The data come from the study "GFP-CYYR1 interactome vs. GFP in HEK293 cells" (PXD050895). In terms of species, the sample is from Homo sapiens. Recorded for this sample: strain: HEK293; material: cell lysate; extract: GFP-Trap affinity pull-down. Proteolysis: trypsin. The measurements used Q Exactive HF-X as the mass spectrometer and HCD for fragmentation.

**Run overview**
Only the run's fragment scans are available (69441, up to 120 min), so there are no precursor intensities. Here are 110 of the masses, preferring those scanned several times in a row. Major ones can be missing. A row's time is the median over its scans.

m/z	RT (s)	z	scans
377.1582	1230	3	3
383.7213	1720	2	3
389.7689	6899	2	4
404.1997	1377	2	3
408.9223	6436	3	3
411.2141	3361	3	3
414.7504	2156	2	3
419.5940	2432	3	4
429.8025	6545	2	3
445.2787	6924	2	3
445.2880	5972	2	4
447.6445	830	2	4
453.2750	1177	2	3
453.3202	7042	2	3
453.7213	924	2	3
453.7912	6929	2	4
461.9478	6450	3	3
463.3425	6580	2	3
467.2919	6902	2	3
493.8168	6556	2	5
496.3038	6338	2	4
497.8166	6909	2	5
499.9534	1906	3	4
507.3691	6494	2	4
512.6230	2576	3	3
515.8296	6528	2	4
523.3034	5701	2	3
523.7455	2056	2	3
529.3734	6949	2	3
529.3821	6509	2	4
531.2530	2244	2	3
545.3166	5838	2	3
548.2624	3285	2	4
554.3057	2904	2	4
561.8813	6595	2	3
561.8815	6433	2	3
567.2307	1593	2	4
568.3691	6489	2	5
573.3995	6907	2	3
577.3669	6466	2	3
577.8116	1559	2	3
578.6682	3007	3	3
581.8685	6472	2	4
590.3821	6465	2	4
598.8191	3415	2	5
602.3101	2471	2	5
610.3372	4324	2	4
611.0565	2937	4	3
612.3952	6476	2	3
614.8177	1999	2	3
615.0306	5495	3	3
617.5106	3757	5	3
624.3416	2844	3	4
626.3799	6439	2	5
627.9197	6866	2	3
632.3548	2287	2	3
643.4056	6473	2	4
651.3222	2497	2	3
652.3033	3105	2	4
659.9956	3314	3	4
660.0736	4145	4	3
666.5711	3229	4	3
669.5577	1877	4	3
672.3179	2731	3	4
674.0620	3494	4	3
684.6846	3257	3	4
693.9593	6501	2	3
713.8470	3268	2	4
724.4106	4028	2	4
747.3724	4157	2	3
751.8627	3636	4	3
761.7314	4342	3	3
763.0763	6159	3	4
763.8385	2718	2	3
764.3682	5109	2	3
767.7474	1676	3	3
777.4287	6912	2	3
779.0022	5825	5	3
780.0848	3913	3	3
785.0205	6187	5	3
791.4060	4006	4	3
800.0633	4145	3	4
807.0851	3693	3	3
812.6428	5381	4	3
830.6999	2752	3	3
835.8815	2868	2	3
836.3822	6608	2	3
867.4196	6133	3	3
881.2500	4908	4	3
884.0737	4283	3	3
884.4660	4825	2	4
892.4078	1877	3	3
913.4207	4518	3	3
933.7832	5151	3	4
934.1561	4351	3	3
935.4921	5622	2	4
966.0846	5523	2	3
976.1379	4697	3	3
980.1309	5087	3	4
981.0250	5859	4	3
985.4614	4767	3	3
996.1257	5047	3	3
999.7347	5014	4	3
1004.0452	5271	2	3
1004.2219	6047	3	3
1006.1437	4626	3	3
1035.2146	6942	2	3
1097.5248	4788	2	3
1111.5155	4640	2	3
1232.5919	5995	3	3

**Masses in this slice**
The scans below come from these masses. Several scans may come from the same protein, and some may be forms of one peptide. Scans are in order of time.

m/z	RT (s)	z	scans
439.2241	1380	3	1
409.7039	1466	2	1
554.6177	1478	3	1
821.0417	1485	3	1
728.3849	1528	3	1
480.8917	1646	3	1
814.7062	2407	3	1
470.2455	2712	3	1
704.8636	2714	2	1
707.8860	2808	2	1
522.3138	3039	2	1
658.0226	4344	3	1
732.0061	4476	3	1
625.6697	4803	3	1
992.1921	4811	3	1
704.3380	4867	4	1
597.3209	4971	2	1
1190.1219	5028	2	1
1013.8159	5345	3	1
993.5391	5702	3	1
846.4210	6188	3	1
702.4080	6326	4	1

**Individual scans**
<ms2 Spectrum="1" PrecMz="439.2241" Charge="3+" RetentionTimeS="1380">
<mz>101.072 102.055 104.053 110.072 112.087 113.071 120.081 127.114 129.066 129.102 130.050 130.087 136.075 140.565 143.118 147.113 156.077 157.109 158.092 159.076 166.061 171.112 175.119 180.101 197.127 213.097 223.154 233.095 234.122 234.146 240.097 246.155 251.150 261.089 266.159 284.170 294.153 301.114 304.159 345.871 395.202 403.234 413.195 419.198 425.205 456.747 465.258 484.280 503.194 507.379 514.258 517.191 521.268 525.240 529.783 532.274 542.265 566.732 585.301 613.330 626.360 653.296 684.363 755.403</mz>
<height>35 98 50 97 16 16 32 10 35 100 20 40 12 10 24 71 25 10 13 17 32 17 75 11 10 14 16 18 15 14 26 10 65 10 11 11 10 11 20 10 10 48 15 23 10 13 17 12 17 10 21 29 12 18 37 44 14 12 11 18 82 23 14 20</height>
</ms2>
Likeliest peptide: EQERQLEVER
Confidence in the match: 99%
Peaks accounted for: 102.055 is a1 | 175.119 is y1 | 403.234 is y3 | 532.274 is y4 | 529.783 is y8++ | 101.072 is Imm-Q | 240.097 is b2-H2O | 653.296 is b5-H2O | 514.258 is y4-H2O | 304.159 is y2 | 755.403 is y6-H2O | 525.240 is b4-H2O | 465.258 is y7++ | 112.087 is Imm-R-NH3 | 542.265 is QERQ internal | 158.092 is y1-NH3 | 456.747 is y7-NH3++ | 521.268 is y8-NH3++ | 585.301 is y9-NH3++ | 157.109 is y1-H2O

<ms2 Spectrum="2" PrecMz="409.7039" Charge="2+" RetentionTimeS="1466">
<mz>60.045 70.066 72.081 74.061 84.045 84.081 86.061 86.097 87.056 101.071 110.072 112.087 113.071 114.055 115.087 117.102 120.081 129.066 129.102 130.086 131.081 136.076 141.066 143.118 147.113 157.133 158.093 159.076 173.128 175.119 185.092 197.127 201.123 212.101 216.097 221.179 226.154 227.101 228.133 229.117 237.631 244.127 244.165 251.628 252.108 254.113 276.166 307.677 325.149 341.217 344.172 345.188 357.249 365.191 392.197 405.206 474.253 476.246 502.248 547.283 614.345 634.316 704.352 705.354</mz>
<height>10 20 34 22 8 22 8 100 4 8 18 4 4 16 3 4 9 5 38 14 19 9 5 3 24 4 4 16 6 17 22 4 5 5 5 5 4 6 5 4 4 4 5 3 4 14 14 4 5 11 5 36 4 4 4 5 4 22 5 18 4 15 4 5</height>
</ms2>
Likeliest peptide: (+42.01)-AASAAETR
Confidence in the match: 99%
Peaks accounted for: 476.246 is y4 | 74.061 is Imm-T | 185.092 is b2 | 547.283 is y5 | 175.119 is y1 | 114.055 is b1 | 634.316 is y6 | 254.113 is b3-H2O | 276.166 is y2 | 60.045 is Imm-S | 86.061 is a1 | 84.045 is Imm-E-H2O | 405.206 is y3 | 705.354 is y7 | 325.149 is b4-H2O | 344.172 is y7-H2O++ | 158.093 is y1-NH3 | 112.087 is Imm-R-NH3 | 244.127 is a3

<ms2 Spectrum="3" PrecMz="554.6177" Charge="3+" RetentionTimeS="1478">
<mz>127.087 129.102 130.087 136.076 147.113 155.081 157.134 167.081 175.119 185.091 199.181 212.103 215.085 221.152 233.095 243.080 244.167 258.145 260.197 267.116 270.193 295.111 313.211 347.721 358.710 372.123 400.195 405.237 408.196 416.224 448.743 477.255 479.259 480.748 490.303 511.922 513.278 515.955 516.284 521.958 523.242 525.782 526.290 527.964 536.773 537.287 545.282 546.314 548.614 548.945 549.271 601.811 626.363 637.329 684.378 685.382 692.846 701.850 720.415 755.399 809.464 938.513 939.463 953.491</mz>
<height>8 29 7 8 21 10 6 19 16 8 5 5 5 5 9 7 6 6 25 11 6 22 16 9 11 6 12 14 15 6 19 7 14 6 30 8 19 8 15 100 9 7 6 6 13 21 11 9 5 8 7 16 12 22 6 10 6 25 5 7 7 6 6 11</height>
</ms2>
Likeliest peptide: KLDCIQNLESEIEK
Confidence in the match: 60%
Peaks accounted for: 129.102 is y1-H2O | 147.113 is y1 | 601.811 is y10++ | 545.282 is y9++ | 511.922 is y13+++ | 548.945 is precursor-NH3+++ | 130.087 is y1-NH3 | 258.145 is y2-H2O | 548.614 is precursor-H2O+++

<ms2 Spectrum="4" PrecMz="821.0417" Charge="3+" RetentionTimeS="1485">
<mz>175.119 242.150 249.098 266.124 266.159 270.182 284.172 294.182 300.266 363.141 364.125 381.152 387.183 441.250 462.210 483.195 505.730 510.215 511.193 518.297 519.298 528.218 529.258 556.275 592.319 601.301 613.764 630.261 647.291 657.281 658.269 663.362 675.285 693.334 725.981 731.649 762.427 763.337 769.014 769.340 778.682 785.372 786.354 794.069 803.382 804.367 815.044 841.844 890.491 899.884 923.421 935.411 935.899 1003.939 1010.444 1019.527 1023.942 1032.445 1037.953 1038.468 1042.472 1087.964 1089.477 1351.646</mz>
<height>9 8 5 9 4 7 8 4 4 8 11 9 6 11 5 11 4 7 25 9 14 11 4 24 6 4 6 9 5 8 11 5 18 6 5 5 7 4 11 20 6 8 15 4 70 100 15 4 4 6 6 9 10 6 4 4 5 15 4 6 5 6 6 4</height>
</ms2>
Likeliest peptide: GVLQGHAVQETDDTSHQEAACHK
Confidence in the match: 99%
Peaks accounted for: 769.340 is y7-NH3 | 786.354 is y7 | 1032.445 is y19++ | 815.044 is precursor-H2O+++ | 769.014 is y21+++ | 266.124 is GHA internal | 935.411 is y17++ | 284.172 is y2 | 270.182 is b3 | 762.427 is b8 | 1089.477 is b21++ | 1003.939 is y18++ | 899.884 is y16++ | 1087.964 is y20-NH3++ | 923.421 is y8 | 592.319 is b6 | 613.764 is y11++ | 387.183 is y3 | 663.362 is b7 | 462.210 is y8++ | 1023.942 is y19-NH3++ | 266.159 is y2-H2O | 529.258 is y5 | 505.730 is y9++ | 1010.444 is y9 | 890.491 is b9 | 841.844 is y15-NH3++ | 1019.527 is b10

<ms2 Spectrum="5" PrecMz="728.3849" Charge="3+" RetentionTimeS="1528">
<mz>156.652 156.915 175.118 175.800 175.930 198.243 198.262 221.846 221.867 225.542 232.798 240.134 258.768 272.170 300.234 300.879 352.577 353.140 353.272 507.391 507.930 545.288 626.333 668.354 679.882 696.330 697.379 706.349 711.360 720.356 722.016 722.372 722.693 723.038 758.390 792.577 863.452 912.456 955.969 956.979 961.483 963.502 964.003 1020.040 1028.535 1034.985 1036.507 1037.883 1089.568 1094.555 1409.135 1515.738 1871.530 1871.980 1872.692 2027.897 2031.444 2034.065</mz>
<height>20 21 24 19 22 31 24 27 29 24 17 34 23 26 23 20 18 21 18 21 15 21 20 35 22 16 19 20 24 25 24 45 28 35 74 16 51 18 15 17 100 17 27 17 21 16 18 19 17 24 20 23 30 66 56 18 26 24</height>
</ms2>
Likeliest peptide: KEAEPIPETVKPEEKETTK
Confidence in the match: 90%
Peaks accounted for: 961.483 is y8 | 758.390 is y13++ | 863.452 is y15++ | 722.372 is precursor-H2O+++ | 668.354 is b6 | 240.134 is b2-H2O | 722.693 is precursor-NH3+++ | 964.003 is y17++ M+1 | 1094.555 is b10 | 545.288 is y9++ | 963.502 is y17++ | 1089.568 is y9

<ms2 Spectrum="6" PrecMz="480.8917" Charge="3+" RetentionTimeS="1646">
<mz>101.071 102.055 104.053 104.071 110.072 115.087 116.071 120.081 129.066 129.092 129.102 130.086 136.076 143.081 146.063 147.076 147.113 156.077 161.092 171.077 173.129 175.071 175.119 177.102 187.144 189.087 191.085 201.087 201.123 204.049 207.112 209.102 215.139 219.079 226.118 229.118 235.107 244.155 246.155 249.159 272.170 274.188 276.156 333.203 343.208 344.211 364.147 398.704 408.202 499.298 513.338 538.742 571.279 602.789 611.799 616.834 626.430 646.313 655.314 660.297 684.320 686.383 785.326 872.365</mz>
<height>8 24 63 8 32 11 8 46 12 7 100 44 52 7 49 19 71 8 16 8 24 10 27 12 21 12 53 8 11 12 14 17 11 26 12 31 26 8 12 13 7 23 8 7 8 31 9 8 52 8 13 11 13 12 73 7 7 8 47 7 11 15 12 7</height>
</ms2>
Likeliest peptide: MSPEDRAKCFEK
Confidence in the match: 90%
Peaks accounted for: 129.102 is y1-H2O | 611.799 is y10++ | 147.113 is y1 | 104.053 is Imm-M | 191.085 is a2 | 408.202 is y10+++ | 655.314 is y11++ | 120.081 is Imm-F | 130.086 is y1-NH3 | 219.079 is b2 | 102.055 is Imm-E | 602.789 is y10-H2O++ | 646.313 is y11-H2O++ | 276.156 is y2

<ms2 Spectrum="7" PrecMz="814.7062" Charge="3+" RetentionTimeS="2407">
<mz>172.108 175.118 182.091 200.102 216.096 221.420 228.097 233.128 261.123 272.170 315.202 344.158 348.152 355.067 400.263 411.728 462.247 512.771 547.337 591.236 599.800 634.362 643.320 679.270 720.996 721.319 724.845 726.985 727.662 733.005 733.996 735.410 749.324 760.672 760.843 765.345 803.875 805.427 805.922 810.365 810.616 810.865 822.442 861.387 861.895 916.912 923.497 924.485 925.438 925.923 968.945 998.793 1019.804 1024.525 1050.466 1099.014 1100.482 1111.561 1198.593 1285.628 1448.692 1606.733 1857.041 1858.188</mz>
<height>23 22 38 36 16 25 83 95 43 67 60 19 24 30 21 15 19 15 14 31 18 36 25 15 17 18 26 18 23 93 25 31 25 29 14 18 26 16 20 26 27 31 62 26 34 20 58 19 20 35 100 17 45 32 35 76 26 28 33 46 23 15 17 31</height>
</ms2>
Likeliest peptide: GSTPYSQDSAYSSSTTSTSFKPR
Confidence in the match: 99%
Peaks accounted for: 968.945 is y18++ | 233.128 is PY-CO internal | 733.005 is y20+++ | 228.097 is b3-H2O | 1099.014 is y20++ | 272.170 is y2 | 822.442 is y7 | 923.497 is y8 | 1285.628 is y12 | 261.123 is PY internal | 634.362 is y5 | 1050.466 is y19++ | 861.895 is y16++ M+1 | 1198.593 is y11 | 1024.525 is y9 | 735.410 is y6 | 591.236 is PYSQD internal | 1111.561 is y10 | 861.387 is y16++ | 724.845 is y13++ | 803.875 is y15++ | 643.320 is y12++ | 348.152 is PYS internal | 1448.692 is y13 | 175.118 is y1 | 400.263 is y3 | 916.912 is y17-NH3++ | 925.438 is y17++ | 462.247 is y8++ | 721.319 is b7 | 599.800 is y11++ | 216.096 is SQ internal | 805.427 is y7-NH3 | 411.728 is y7++ | 512.771 is y9++ | 1606.733 is y15 | 547.337 is y4

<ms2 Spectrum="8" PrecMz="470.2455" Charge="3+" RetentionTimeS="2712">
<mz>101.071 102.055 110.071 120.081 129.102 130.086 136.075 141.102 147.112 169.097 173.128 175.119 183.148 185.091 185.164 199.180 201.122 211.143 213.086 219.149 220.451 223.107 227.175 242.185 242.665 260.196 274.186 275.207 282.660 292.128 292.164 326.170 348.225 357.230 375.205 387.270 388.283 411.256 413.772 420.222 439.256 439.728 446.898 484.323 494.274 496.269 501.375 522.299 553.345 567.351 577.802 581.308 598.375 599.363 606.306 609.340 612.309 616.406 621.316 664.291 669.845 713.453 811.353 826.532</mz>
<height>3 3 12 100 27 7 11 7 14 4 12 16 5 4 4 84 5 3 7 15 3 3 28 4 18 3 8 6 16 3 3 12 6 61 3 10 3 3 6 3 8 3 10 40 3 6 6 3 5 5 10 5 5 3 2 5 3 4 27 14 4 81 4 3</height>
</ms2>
Likeliest peptide: KYQEDFNPLVR
Confidence in the match: 99%
Peaks accounted for: 120.081 is Imm-F | 484.323 is y4 | 242.665 is y4++ | 175.119 is y1 | 664.291 is b5 | 136.075 is Imm-Y | 387.270 is y3 | 274.186 is y2 | 811.353 is b6 | 420.222 is b3 | 292.164 is b2 | 102.055 is Imm-E | 101.071 is Imm-Q
Another precursor seems to contribute: ILPDILKK (2+), giving 147.112 is y1 | 227.175 is b2 | 275.207 is y2 | 439.256 is b4 | 501.375 is y4 | 713.453 is y6 | 826.532 is y7

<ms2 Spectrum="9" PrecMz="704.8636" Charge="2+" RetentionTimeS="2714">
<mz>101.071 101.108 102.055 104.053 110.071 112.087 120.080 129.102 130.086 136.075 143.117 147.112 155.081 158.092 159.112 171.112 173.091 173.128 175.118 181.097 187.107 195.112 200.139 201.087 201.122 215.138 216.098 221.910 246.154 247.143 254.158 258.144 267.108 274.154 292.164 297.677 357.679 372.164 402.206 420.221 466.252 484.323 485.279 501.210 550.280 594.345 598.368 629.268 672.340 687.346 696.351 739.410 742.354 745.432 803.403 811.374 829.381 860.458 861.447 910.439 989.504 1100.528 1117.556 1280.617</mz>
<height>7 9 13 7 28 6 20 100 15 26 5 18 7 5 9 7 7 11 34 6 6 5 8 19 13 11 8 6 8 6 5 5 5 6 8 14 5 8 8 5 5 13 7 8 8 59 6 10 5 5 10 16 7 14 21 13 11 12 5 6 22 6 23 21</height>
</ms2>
Same neutral mass as scan 8, at another charge and at about the same time. Recurring here: scan 8's b2, b3, y1 and y4.
Likeliest peptide: KYQEDFNPLVR
Confidence in the match: 99%
Peaks accounted for: 175.118 is y1 | 136.075 is Imm-Y | 1117.556 is y9 | 989.504 is y8 | 1280.617 is y10 | 120.080 is Imm-F | 745.432 is y6 | 102.055 is Imm-E | 484.323 is y4 | 860.458 is y7 | 696.351 is precursor-NH3++ | 101.108 is a1 | 292.164 is b2 | 402.206 is b3-H2O | 550.280 is y9-H2O++ | 101.071 is Imm-Q | 598.368 is y5 | 274.154 is b2-H2O | 1100.528 is y9-NH3 | 112.087 is Imm-R-NH3 | 158.092 is y1-NH3 | 420.221 is b3

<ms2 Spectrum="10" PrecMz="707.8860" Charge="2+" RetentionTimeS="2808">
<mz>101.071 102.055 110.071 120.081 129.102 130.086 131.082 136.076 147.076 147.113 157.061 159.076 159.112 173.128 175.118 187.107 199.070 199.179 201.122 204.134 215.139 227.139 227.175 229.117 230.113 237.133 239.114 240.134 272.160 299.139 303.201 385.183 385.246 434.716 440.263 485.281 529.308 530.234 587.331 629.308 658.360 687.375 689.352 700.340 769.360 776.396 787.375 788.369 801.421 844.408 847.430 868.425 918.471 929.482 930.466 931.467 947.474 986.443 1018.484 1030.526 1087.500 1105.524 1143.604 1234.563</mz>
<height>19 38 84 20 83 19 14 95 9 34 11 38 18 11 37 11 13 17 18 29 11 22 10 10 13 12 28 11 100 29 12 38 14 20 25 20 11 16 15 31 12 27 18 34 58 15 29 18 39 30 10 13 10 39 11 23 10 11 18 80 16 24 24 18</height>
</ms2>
Likeliest peptide: SALLTQNGTGSLPR
Confidence in the match: 99%
Peaks accounted for: 272.160 is b3 | 1030.526 is b11 | 929.482 is y9 | 801.421 is y8 | 159.076 is b2 | 175.118 is y1 | 687.375 is y7 | 1143.604 is b12 | 101.071 is Imm-Q | 131.082 is a2 | 385.246 is b4 | 529.308 is y5
Another precursor seems to contribute: HTFSGVASVESSSGEAFHVGK (3+), giving 147.113 is y1 | 204.134 is y2 | 239.114 is b2 | 303.201 is y3 | 440.263 is y4 | 530.234 is b5 | 587.331 is y5 | 629.308 is b6 | 700.340 is b7 | 787.375 is b8 | 931.467 is y9 | 1105.524 is y11 | 1234.563 is y12

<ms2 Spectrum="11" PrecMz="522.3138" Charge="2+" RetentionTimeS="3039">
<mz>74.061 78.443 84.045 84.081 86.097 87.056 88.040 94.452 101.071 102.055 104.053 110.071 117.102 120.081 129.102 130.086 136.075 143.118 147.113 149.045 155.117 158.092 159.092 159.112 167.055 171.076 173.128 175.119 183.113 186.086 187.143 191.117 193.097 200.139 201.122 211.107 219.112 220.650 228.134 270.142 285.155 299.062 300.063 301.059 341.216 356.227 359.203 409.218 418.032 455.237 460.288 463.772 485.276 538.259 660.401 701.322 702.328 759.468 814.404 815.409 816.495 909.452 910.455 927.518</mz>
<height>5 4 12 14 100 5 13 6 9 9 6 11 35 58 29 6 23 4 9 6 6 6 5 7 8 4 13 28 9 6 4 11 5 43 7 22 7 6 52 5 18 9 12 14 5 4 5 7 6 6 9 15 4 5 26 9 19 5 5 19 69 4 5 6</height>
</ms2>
Likeliest peptide: VQGVSLTALR
Confidence in the match: 99%
Peaks accounted for: 86.097 is Imm-L/I | 816.495 is y8 | 228.134 is b2 | 200.139 is a2 | 175.119 is y1 | 660.401 is y6 | 211.107 is b2-NH3 | 285.155 is b3 | 463.772 is y9-H2O++ | 173.128 is SL-CO internal | 84.045 is Imm-Q-NH3 | 101.071 is Imm-Q | 460.288 is y4 | 183.113 is SL-H2O internal | 201.122 is SL internal | 158.092 is y1-NH3 | 927.518 is y9-NH3 | 186.086 is QG internal | 74.061 is Imm-T | 759.468 is y7
Another precursor seems to contribute: NLLYEYAR (2+), giving 341.216 is b3 | 409.218 is y3 | 538.259 is y4 | 701.322 is y5 | 814.404 is y6

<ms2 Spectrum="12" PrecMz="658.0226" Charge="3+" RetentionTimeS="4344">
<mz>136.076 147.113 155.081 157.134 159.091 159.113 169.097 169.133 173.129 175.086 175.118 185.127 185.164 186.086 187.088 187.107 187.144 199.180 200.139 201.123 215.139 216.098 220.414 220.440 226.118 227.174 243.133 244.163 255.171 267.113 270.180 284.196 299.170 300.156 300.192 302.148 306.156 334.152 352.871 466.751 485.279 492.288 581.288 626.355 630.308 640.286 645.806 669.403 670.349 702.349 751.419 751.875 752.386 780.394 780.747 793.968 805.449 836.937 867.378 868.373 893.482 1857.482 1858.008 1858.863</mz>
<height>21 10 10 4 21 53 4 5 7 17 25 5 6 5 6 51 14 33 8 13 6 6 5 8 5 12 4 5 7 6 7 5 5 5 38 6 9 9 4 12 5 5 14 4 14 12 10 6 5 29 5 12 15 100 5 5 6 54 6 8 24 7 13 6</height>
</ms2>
Likeliest peptide: SVIIGVIEGGDVMEERLR
Confidence in the match: 99%
Peaks accounted for: 780.394 is y14++ | 836.937 is y15++ | 159.113 is a2 | 187.107 is b2 | 300.192 is b3 | 199.180 is II-CO internal | 702.349 is y12++ | 175.118 is y1 | 893.482 is y16++ | 581.288 is y10++ | 227.174 is II internal | 751.875 is y13++ | 466.751 is y7++ | 645.806 is y11++ | 270.180 is IGV internal | 215.139 is IE-CO internal | 284.196 is IIG internal | 300.156 is IEG internal | 243.133 is IE internal | 169.097 is b2-H2O

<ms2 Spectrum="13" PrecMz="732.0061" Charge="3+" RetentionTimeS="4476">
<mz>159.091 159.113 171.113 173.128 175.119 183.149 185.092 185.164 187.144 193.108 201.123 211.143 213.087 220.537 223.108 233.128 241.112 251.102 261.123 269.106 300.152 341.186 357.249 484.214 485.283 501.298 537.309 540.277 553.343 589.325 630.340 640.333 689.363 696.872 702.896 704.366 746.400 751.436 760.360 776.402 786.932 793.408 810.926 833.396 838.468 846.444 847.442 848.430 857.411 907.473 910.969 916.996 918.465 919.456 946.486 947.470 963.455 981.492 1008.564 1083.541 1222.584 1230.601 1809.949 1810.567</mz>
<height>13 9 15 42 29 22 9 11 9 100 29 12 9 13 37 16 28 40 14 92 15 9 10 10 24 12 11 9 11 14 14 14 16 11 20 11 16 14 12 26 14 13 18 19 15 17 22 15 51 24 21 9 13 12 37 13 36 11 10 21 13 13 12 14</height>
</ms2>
Likeliest peptide: HMPDPWAEFHLEDIATER
Confidence in the match: 99%
Peaks accounted for: 269.106 is b2 | 857.411 is y14++ | 946.486 is y8 | 963.455 is y16++ | 175.119 is y1 | 241.112 is a2 | 1083.541 is y9 | 833.396 is y7 | 589.325 is y5 | 159.091 is Imm-W | 1230.601 is y10 | 704.366 is y6

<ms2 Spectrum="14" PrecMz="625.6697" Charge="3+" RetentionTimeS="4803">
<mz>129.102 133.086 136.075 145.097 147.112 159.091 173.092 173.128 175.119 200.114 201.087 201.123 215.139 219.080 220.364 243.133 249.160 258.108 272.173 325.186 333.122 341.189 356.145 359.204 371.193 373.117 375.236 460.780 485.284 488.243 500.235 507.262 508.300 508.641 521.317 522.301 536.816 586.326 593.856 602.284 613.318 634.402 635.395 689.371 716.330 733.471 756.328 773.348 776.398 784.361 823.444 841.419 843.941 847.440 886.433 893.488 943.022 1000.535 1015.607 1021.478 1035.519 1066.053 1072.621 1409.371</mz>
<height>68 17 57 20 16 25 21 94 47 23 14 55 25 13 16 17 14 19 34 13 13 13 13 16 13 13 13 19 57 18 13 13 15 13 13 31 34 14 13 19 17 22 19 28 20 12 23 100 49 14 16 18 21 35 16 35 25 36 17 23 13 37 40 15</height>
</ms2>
Likeliest peptide: MDGSIWLGPNAVLAFKR
Confidence in the match: 90%
Peaks accounted for: 175.119 is y1 | 1072.621 is y10 | 536.816 is y10++ | 159.091 is Imm-W | 634.402 is y5 | 1015.607 is y9 | 508.300 is y9++ | 219.080 is a2 | 373.117 is b4-H2O | 521.317 is y4 | 733.471 is y6

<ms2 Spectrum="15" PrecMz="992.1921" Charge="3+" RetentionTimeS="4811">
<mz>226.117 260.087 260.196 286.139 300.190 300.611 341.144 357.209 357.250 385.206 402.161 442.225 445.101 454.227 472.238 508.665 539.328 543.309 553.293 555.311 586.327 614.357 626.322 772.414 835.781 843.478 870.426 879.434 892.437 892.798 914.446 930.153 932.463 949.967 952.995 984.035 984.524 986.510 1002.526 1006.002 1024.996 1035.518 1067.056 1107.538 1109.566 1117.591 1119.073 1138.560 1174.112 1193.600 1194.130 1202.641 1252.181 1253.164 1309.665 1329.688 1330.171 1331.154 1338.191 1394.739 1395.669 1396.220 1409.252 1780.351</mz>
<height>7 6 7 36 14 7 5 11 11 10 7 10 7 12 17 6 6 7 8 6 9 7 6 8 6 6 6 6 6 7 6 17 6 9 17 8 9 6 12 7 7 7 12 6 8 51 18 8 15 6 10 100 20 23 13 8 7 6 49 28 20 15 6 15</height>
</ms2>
Likeliest peptide: SVLGDVGITEVFSDRADLSGITKEQPLK
Confidence in the match: 99%
Peaks accounted for: 1202.641 is y22++ | 1117.591 is y20++ | 1338.191 is y25++ | 286.139 is LGD internal | 1394.739 is y26++ | 1252.181 is y23++ | 952.995 is y17++ | 930.153 is y26+++ | 472.238 is b5 | 1174.112 is y21++ | 300.190 is b3 | 1309.665 is b25++ | 454.227 is b5-H2O | 1067.056 is y19++ | 1002.526 is y18++ | 357.209 is b4 | 357.250 is y3 | 385.206 is VLGD internal | 1194.130 is y22-NH3++ | 1329.688 is y25-NH3++ | 553.293 is b6-H2O | 226.117 is QP internal | 614.357 is y5 | 260.196 is y2 | 843.478 is y7 | 986.510 is precursor-NH3+++

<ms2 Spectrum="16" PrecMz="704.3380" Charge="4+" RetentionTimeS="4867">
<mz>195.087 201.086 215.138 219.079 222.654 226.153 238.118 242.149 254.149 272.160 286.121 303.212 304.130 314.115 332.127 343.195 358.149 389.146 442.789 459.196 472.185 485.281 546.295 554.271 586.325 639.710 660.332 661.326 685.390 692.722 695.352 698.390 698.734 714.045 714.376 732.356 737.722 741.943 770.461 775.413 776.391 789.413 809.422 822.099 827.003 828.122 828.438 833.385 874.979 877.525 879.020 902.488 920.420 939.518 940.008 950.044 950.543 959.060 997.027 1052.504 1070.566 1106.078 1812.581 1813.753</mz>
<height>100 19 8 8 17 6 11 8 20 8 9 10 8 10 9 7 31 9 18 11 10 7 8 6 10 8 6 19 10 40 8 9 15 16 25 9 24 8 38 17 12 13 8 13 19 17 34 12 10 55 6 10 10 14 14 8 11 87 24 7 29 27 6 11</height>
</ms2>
Likeliest peptide: not identified

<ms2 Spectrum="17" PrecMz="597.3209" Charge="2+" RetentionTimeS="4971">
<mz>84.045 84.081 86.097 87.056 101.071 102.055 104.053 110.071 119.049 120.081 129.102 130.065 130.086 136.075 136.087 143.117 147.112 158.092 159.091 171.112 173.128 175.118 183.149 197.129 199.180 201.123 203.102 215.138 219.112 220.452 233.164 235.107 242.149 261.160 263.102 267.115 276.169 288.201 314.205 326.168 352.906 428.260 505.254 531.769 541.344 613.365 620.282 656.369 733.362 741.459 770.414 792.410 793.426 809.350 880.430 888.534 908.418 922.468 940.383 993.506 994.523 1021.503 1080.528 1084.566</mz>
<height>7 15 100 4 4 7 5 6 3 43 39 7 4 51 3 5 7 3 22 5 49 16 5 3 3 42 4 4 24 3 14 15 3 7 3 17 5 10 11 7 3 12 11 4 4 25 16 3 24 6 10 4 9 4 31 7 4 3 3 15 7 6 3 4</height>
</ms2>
Likeliest peptide: SLLFLDNCLR
Confidence in the match: 99%
Peaks accounted for: 86.097 is Imm-L/I | 173.128 is a2 | 120.081 is Imm-F | 201.123 is b2 | 880.430 is y7 | 733.362 is y6 | 175.118 is y1 | 620.282 is y5 | 993.506 is y8 | 233.164 is LF-CO internal | 505.254 is y4 | 314.205 is b3 | 288.201 is y2 | 261.160 is LF internal | 87.056 is Imm-N | 158.092 is y1-NH3

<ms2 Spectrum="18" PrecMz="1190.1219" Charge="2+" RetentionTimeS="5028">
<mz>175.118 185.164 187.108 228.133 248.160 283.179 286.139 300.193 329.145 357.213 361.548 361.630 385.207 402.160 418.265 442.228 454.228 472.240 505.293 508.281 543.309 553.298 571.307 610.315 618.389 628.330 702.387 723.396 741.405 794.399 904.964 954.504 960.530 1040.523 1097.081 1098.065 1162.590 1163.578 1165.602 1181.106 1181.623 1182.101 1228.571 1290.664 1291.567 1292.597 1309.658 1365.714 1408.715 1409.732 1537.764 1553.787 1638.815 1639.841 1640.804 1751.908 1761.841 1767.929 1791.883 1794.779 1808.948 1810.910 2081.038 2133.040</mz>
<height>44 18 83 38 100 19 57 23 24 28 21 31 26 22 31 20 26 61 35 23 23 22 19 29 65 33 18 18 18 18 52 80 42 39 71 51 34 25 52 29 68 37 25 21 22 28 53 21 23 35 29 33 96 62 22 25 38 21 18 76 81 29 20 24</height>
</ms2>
Against scan 15, the neutral mass is about 595.33 Da lighter. Recurring here: scan 15's b3, b4 and b5. Shifted by that mass, divided by the ion's charge: scan 15's y7 to 248.160 (y2 here), y22++ to 904.964 (y17++ here), y23++ to 954.504 (y18++ here), y25++ to 1040.523 (y20++ here), y26++ to 1097.081 (y21++ here).
Likeliest peptide: SVLGDVGITEVFSDRADLSGITK
Confidence in the match: 99%
Peaks accounted for: 248.160 is y2 | 1638.815 is y15 | 187.108 is b2 | 1808.948 is y17 | 954.504 is y18++ | 1097.081 is y21++ | 1181.623 is precursor-NH3++ | 618.389 is y6 | 472.240 is b5 | 286.139 is LGD internal | 1309.658 is y12 | 904.964 is y17++ | 960.530 is y9 | 1040.523 is y20++ | 1761.841 is b17 | 505.293 is y5 | 1162.590 is y11 | 628.330 is b7 | 418.265 is y4 | 610.315 is b7-H2O | 1537.764 is y14 | 1181.106 is precursor-H2O++ | 357.213 is b4 | 454.228 is b5-H2O | 385.207 is VLGD internal | 1751.908 is y16 | 329.145 is GDVG internal | 300.193 is b3 | 1408.715 is y13 | 543.309 is a6 | 553.298 is b6-H2O | 571.307 is b6 | 1791.883 is y17-NH3 | 741.405 is b8 | 723.396 is b8-H2O

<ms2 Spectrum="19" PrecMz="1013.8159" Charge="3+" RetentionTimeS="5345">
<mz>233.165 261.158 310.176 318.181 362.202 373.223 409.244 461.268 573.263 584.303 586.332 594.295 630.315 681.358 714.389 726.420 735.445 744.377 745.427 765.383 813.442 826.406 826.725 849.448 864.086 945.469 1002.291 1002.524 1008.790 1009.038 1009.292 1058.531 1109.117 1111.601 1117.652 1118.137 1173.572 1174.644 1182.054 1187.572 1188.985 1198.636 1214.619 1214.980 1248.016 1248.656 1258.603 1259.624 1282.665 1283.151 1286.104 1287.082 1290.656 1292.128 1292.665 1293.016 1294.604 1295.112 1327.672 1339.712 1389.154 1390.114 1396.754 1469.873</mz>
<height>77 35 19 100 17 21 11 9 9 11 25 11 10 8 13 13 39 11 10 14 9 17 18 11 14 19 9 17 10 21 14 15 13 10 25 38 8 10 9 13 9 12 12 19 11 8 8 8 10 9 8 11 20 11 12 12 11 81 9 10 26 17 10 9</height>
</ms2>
Likeliest peptide: FIGMPESLLYCSLHDPVSPCPAGYVTNK picked at isotope +1
Confidence in the match: 50%
Peaks accounted for: 318.181 is b3 | 233.165 is a2 | 261.158 is b2 | 362.202 is y3 | 1287.082 is y24-NH3++ | 849.448 is y8 | 461.268 is y4 | 1173.572 is y22-H2O++ | 681.358 is y6

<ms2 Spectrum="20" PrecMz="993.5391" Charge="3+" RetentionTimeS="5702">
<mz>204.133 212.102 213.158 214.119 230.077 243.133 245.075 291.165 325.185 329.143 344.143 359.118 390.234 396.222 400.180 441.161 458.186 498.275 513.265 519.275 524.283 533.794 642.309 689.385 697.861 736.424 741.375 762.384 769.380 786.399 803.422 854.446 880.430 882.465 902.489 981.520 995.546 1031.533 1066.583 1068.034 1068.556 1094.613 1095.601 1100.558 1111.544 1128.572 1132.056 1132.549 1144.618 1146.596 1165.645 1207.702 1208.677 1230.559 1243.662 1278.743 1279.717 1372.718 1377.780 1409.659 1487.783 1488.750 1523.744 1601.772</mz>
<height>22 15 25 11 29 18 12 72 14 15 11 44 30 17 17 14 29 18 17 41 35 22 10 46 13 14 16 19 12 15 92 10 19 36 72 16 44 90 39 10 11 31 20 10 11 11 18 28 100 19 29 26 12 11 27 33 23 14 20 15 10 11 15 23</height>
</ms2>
Likeliest peptide: LVPGGLAQSTGLLAVNDEVLEVNGIEVSGK
Confidence in the match: 99%
Peaks accounted for: 1144.618 is y11 | 803.422 is y8 | 1031.533 is y10 | 902.489 is y9 | 291.165 is y3 | 689.385 is y7 | 359.118 is NDE internal | 519.275 is y5 | 524.283 is PGGLAQ internal | 1278.743 is b14 | 1094.613 is b12 | 390.234 is y4 | 230.077 is ND internal | 458.186 is VNDE internal | 1207.702 is b13 | 213.158 is b2 | 1601.772 is y15 | 204.133 is y2 | 243.133 is LE internal | 400.180 is AVND internal | 396.222 is PGGLA internal | 981.520 is b11 | 329.143 is VND internal | 786.399 is y8-NH3 | 212.102 is PGG internal | 1372.718 is y13 | 325.185 is PGGL internal | 736.424 is b8 | 245.075 is DE internal | 214.119 is VN internal | 344.143 is DEV internal

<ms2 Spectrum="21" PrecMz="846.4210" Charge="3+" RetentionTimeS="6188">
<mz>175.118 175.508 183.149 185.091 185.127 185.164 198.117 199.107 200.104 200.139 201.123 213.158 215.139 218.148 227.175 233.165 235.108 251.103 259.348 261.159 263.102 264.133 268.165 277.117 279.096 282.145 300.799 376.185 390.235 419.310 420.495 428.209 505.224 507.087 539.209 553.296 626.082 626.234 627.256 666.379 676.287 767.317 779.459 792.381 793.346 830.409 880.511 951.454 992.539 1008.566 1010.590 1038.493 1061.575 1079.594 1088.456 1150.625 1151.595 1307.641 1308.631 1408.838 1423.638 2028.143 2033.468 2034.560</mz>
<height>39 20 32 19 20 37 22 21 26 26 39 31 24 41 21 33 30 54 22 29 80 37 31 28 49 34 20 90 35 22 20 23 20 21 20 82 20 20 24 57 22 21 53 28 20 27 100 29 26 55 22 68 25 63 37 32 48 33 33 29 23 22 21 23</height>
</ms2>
Likeliest peptide: FDIFEDYASPTTAAQTLLYTAAK
Confidence in the match: 99%
Peaks accounted for: 880.511 is y8 | 376.185 is b3 | 553.296 is y5 | 263.102 is b2 | 1079.594 is y10 | 666.379 is y6 | 1008.566 is y9 | 779.459 is y7 | 218.148 is y2 | 201.123 is y2-NH3 | 1088.456 is b9 | 390.235 is y4 | 1150.625 is y11 | 235.108 is a2 | 200.139 is y2-H2O | 767.317 is b6 | 505.224 is DIFE internal

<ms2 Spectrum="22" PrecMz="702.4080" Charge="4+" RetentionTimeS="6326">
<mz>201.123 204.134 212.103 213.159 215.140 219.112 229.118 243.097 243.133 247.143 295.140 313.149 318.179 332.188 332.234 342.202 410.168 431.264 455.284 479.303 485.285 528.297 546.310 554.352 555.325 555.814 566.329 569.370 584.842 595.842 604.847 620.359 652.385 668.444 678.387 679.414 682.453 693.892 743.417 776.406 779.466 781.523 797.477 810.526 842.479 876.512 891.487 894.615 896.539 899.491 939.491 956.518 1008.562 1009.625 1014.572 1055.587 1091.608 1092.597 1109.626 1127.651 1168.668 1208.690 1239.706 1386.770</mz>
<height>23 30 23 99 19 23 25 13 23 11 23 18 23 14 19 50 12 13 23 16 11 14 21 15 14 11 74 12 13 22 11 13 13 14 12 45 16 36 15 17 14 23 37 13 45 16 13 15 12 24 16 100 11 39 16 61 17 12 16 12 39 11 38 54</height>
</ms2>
Likeliest peptide: IVELVKVLDPNTVFALVNYISFKGK
Confidence in the match: 99%
Peaks accounted for: 956.518 is y8 | 213.159 is b2 | 566.329 is y5 | 1055.587 is y9 | 1386.770 is y12 | 342.202 is b3 | 842.479 is y7 | 679.414 is y6 | 1009.625 is b9 | 1168.668 is y10 | 1239.706 is y11 | 693.892 is y12++ | 204.134 is y2 | 229.118 is VE internal | 899.491 is y16++ | 455.284 is b4 | 781.523 is b7 | 201.123 is TV internal | 243.133 is EL internal | 219.112 is FA internal | 295.140 is PNT-H2O internal | 212.103 is PN internal | 318.179 is VFA internal | 332.234 is y3 | 215.140 is EL-CO internal | 313.149 is PNT internal | 876.512 is b16++ | 939.491 is y8-NH3 | 682.453 is b6 | 479.303 is y4 | 743.417 is y13++ | 894.615 is b8 | 554.352 is b5 | 528.297 is y9++ | 620.359 is y11++ | 584.842 is y10++ | 431.264 is VFAL internal | 652.385 is b12-H2O++ | 247.143 is VF internal

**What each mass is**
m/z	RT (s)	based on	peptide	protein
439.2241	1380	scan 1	EQERQLEVER	TBCC
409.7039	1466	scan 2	(+42.01)-AASAAETR	UBE3D
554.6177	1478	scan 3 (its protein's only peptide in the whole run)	KLDCIQNLESEIEK (uncertain)	BACH1, if the peptide is right (rests on one peptide)
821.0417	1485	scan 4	GVLQGHAVQETDDTSHQEAACHK	SERPINA1 of Bos taurus, a contaminant
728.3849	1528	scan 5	KEAEPIPETVKPEEKETTK	MED6
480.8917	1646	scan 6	MSPEDRAKCFEK	UCHL1
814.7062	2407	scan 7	GSTPYSQDSAYSSSTTSTSFKPR	SETD1A
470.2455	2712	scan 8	KYQEDFNPLVR	QTRT2
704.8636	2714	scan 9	KYQEDFNPLVR	QTRT2
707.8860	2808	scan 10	SALLTQNGTGSLPR	PHLDB1
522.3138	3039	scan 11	VQGVSLTALR	KBTBD11
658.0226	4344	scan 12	SVIIGVIEGGDVMEERLR	QTRT2
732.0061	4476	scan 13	HMPDPWAEFHLEDIATER	EEF2K
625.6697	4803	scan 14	MDGSIWLGPNAVLAFKR	L2HGDH
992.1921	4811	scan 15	SVLGDVGITEVFSDRADLSGITKEQPLK	SERPINA1 of Bos taurus, a contaminant
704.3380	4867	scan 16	not assigned	-
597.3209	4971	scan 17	SLLFLDNCLR	QTRT2
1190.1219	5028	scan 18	SVLGDVGITEVFSDRADLSGITK	SERPINA1 of Bos taurus, a contaminant
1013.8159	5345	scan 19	FIGMPESLLYCSLHDPVSPCPAGYVTNK picked at isotope +1 (uncertain)	QTRT2, if the peptide is right
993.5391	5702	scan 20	LVPGGLAQSTGLLAVNDEVLEVNGIEVSGK	PARD6B
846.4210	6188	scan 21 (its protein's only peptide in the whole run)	FDIFEDYASPTTAAQTLLYTAAK	IPO8 (rests on one peptide)
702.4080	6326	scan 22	IVELVKVLDPNTVFALVNYISFKGK	SERPINA1 of Bos taurus, a contaminant

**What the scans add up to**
- Scans 4, 15, 18 and 22: 4 peptides of Alpha-1-antiproteinase (SERPINA1, P34955, Bos taurus), a common contaminant. These scans cover residues 25-47, 191-215 and 323-350 of its 416 residues.
- Scans 8, 9, 12 and 17: 3 peptides of Queuine tRNA-ribosyltransferase accessory subunit 2 (QTRT2, Q9H974). These scans cover residues 167-176, 187-204 and 339-349 of its 415 residues. Scan 19 may belong here too.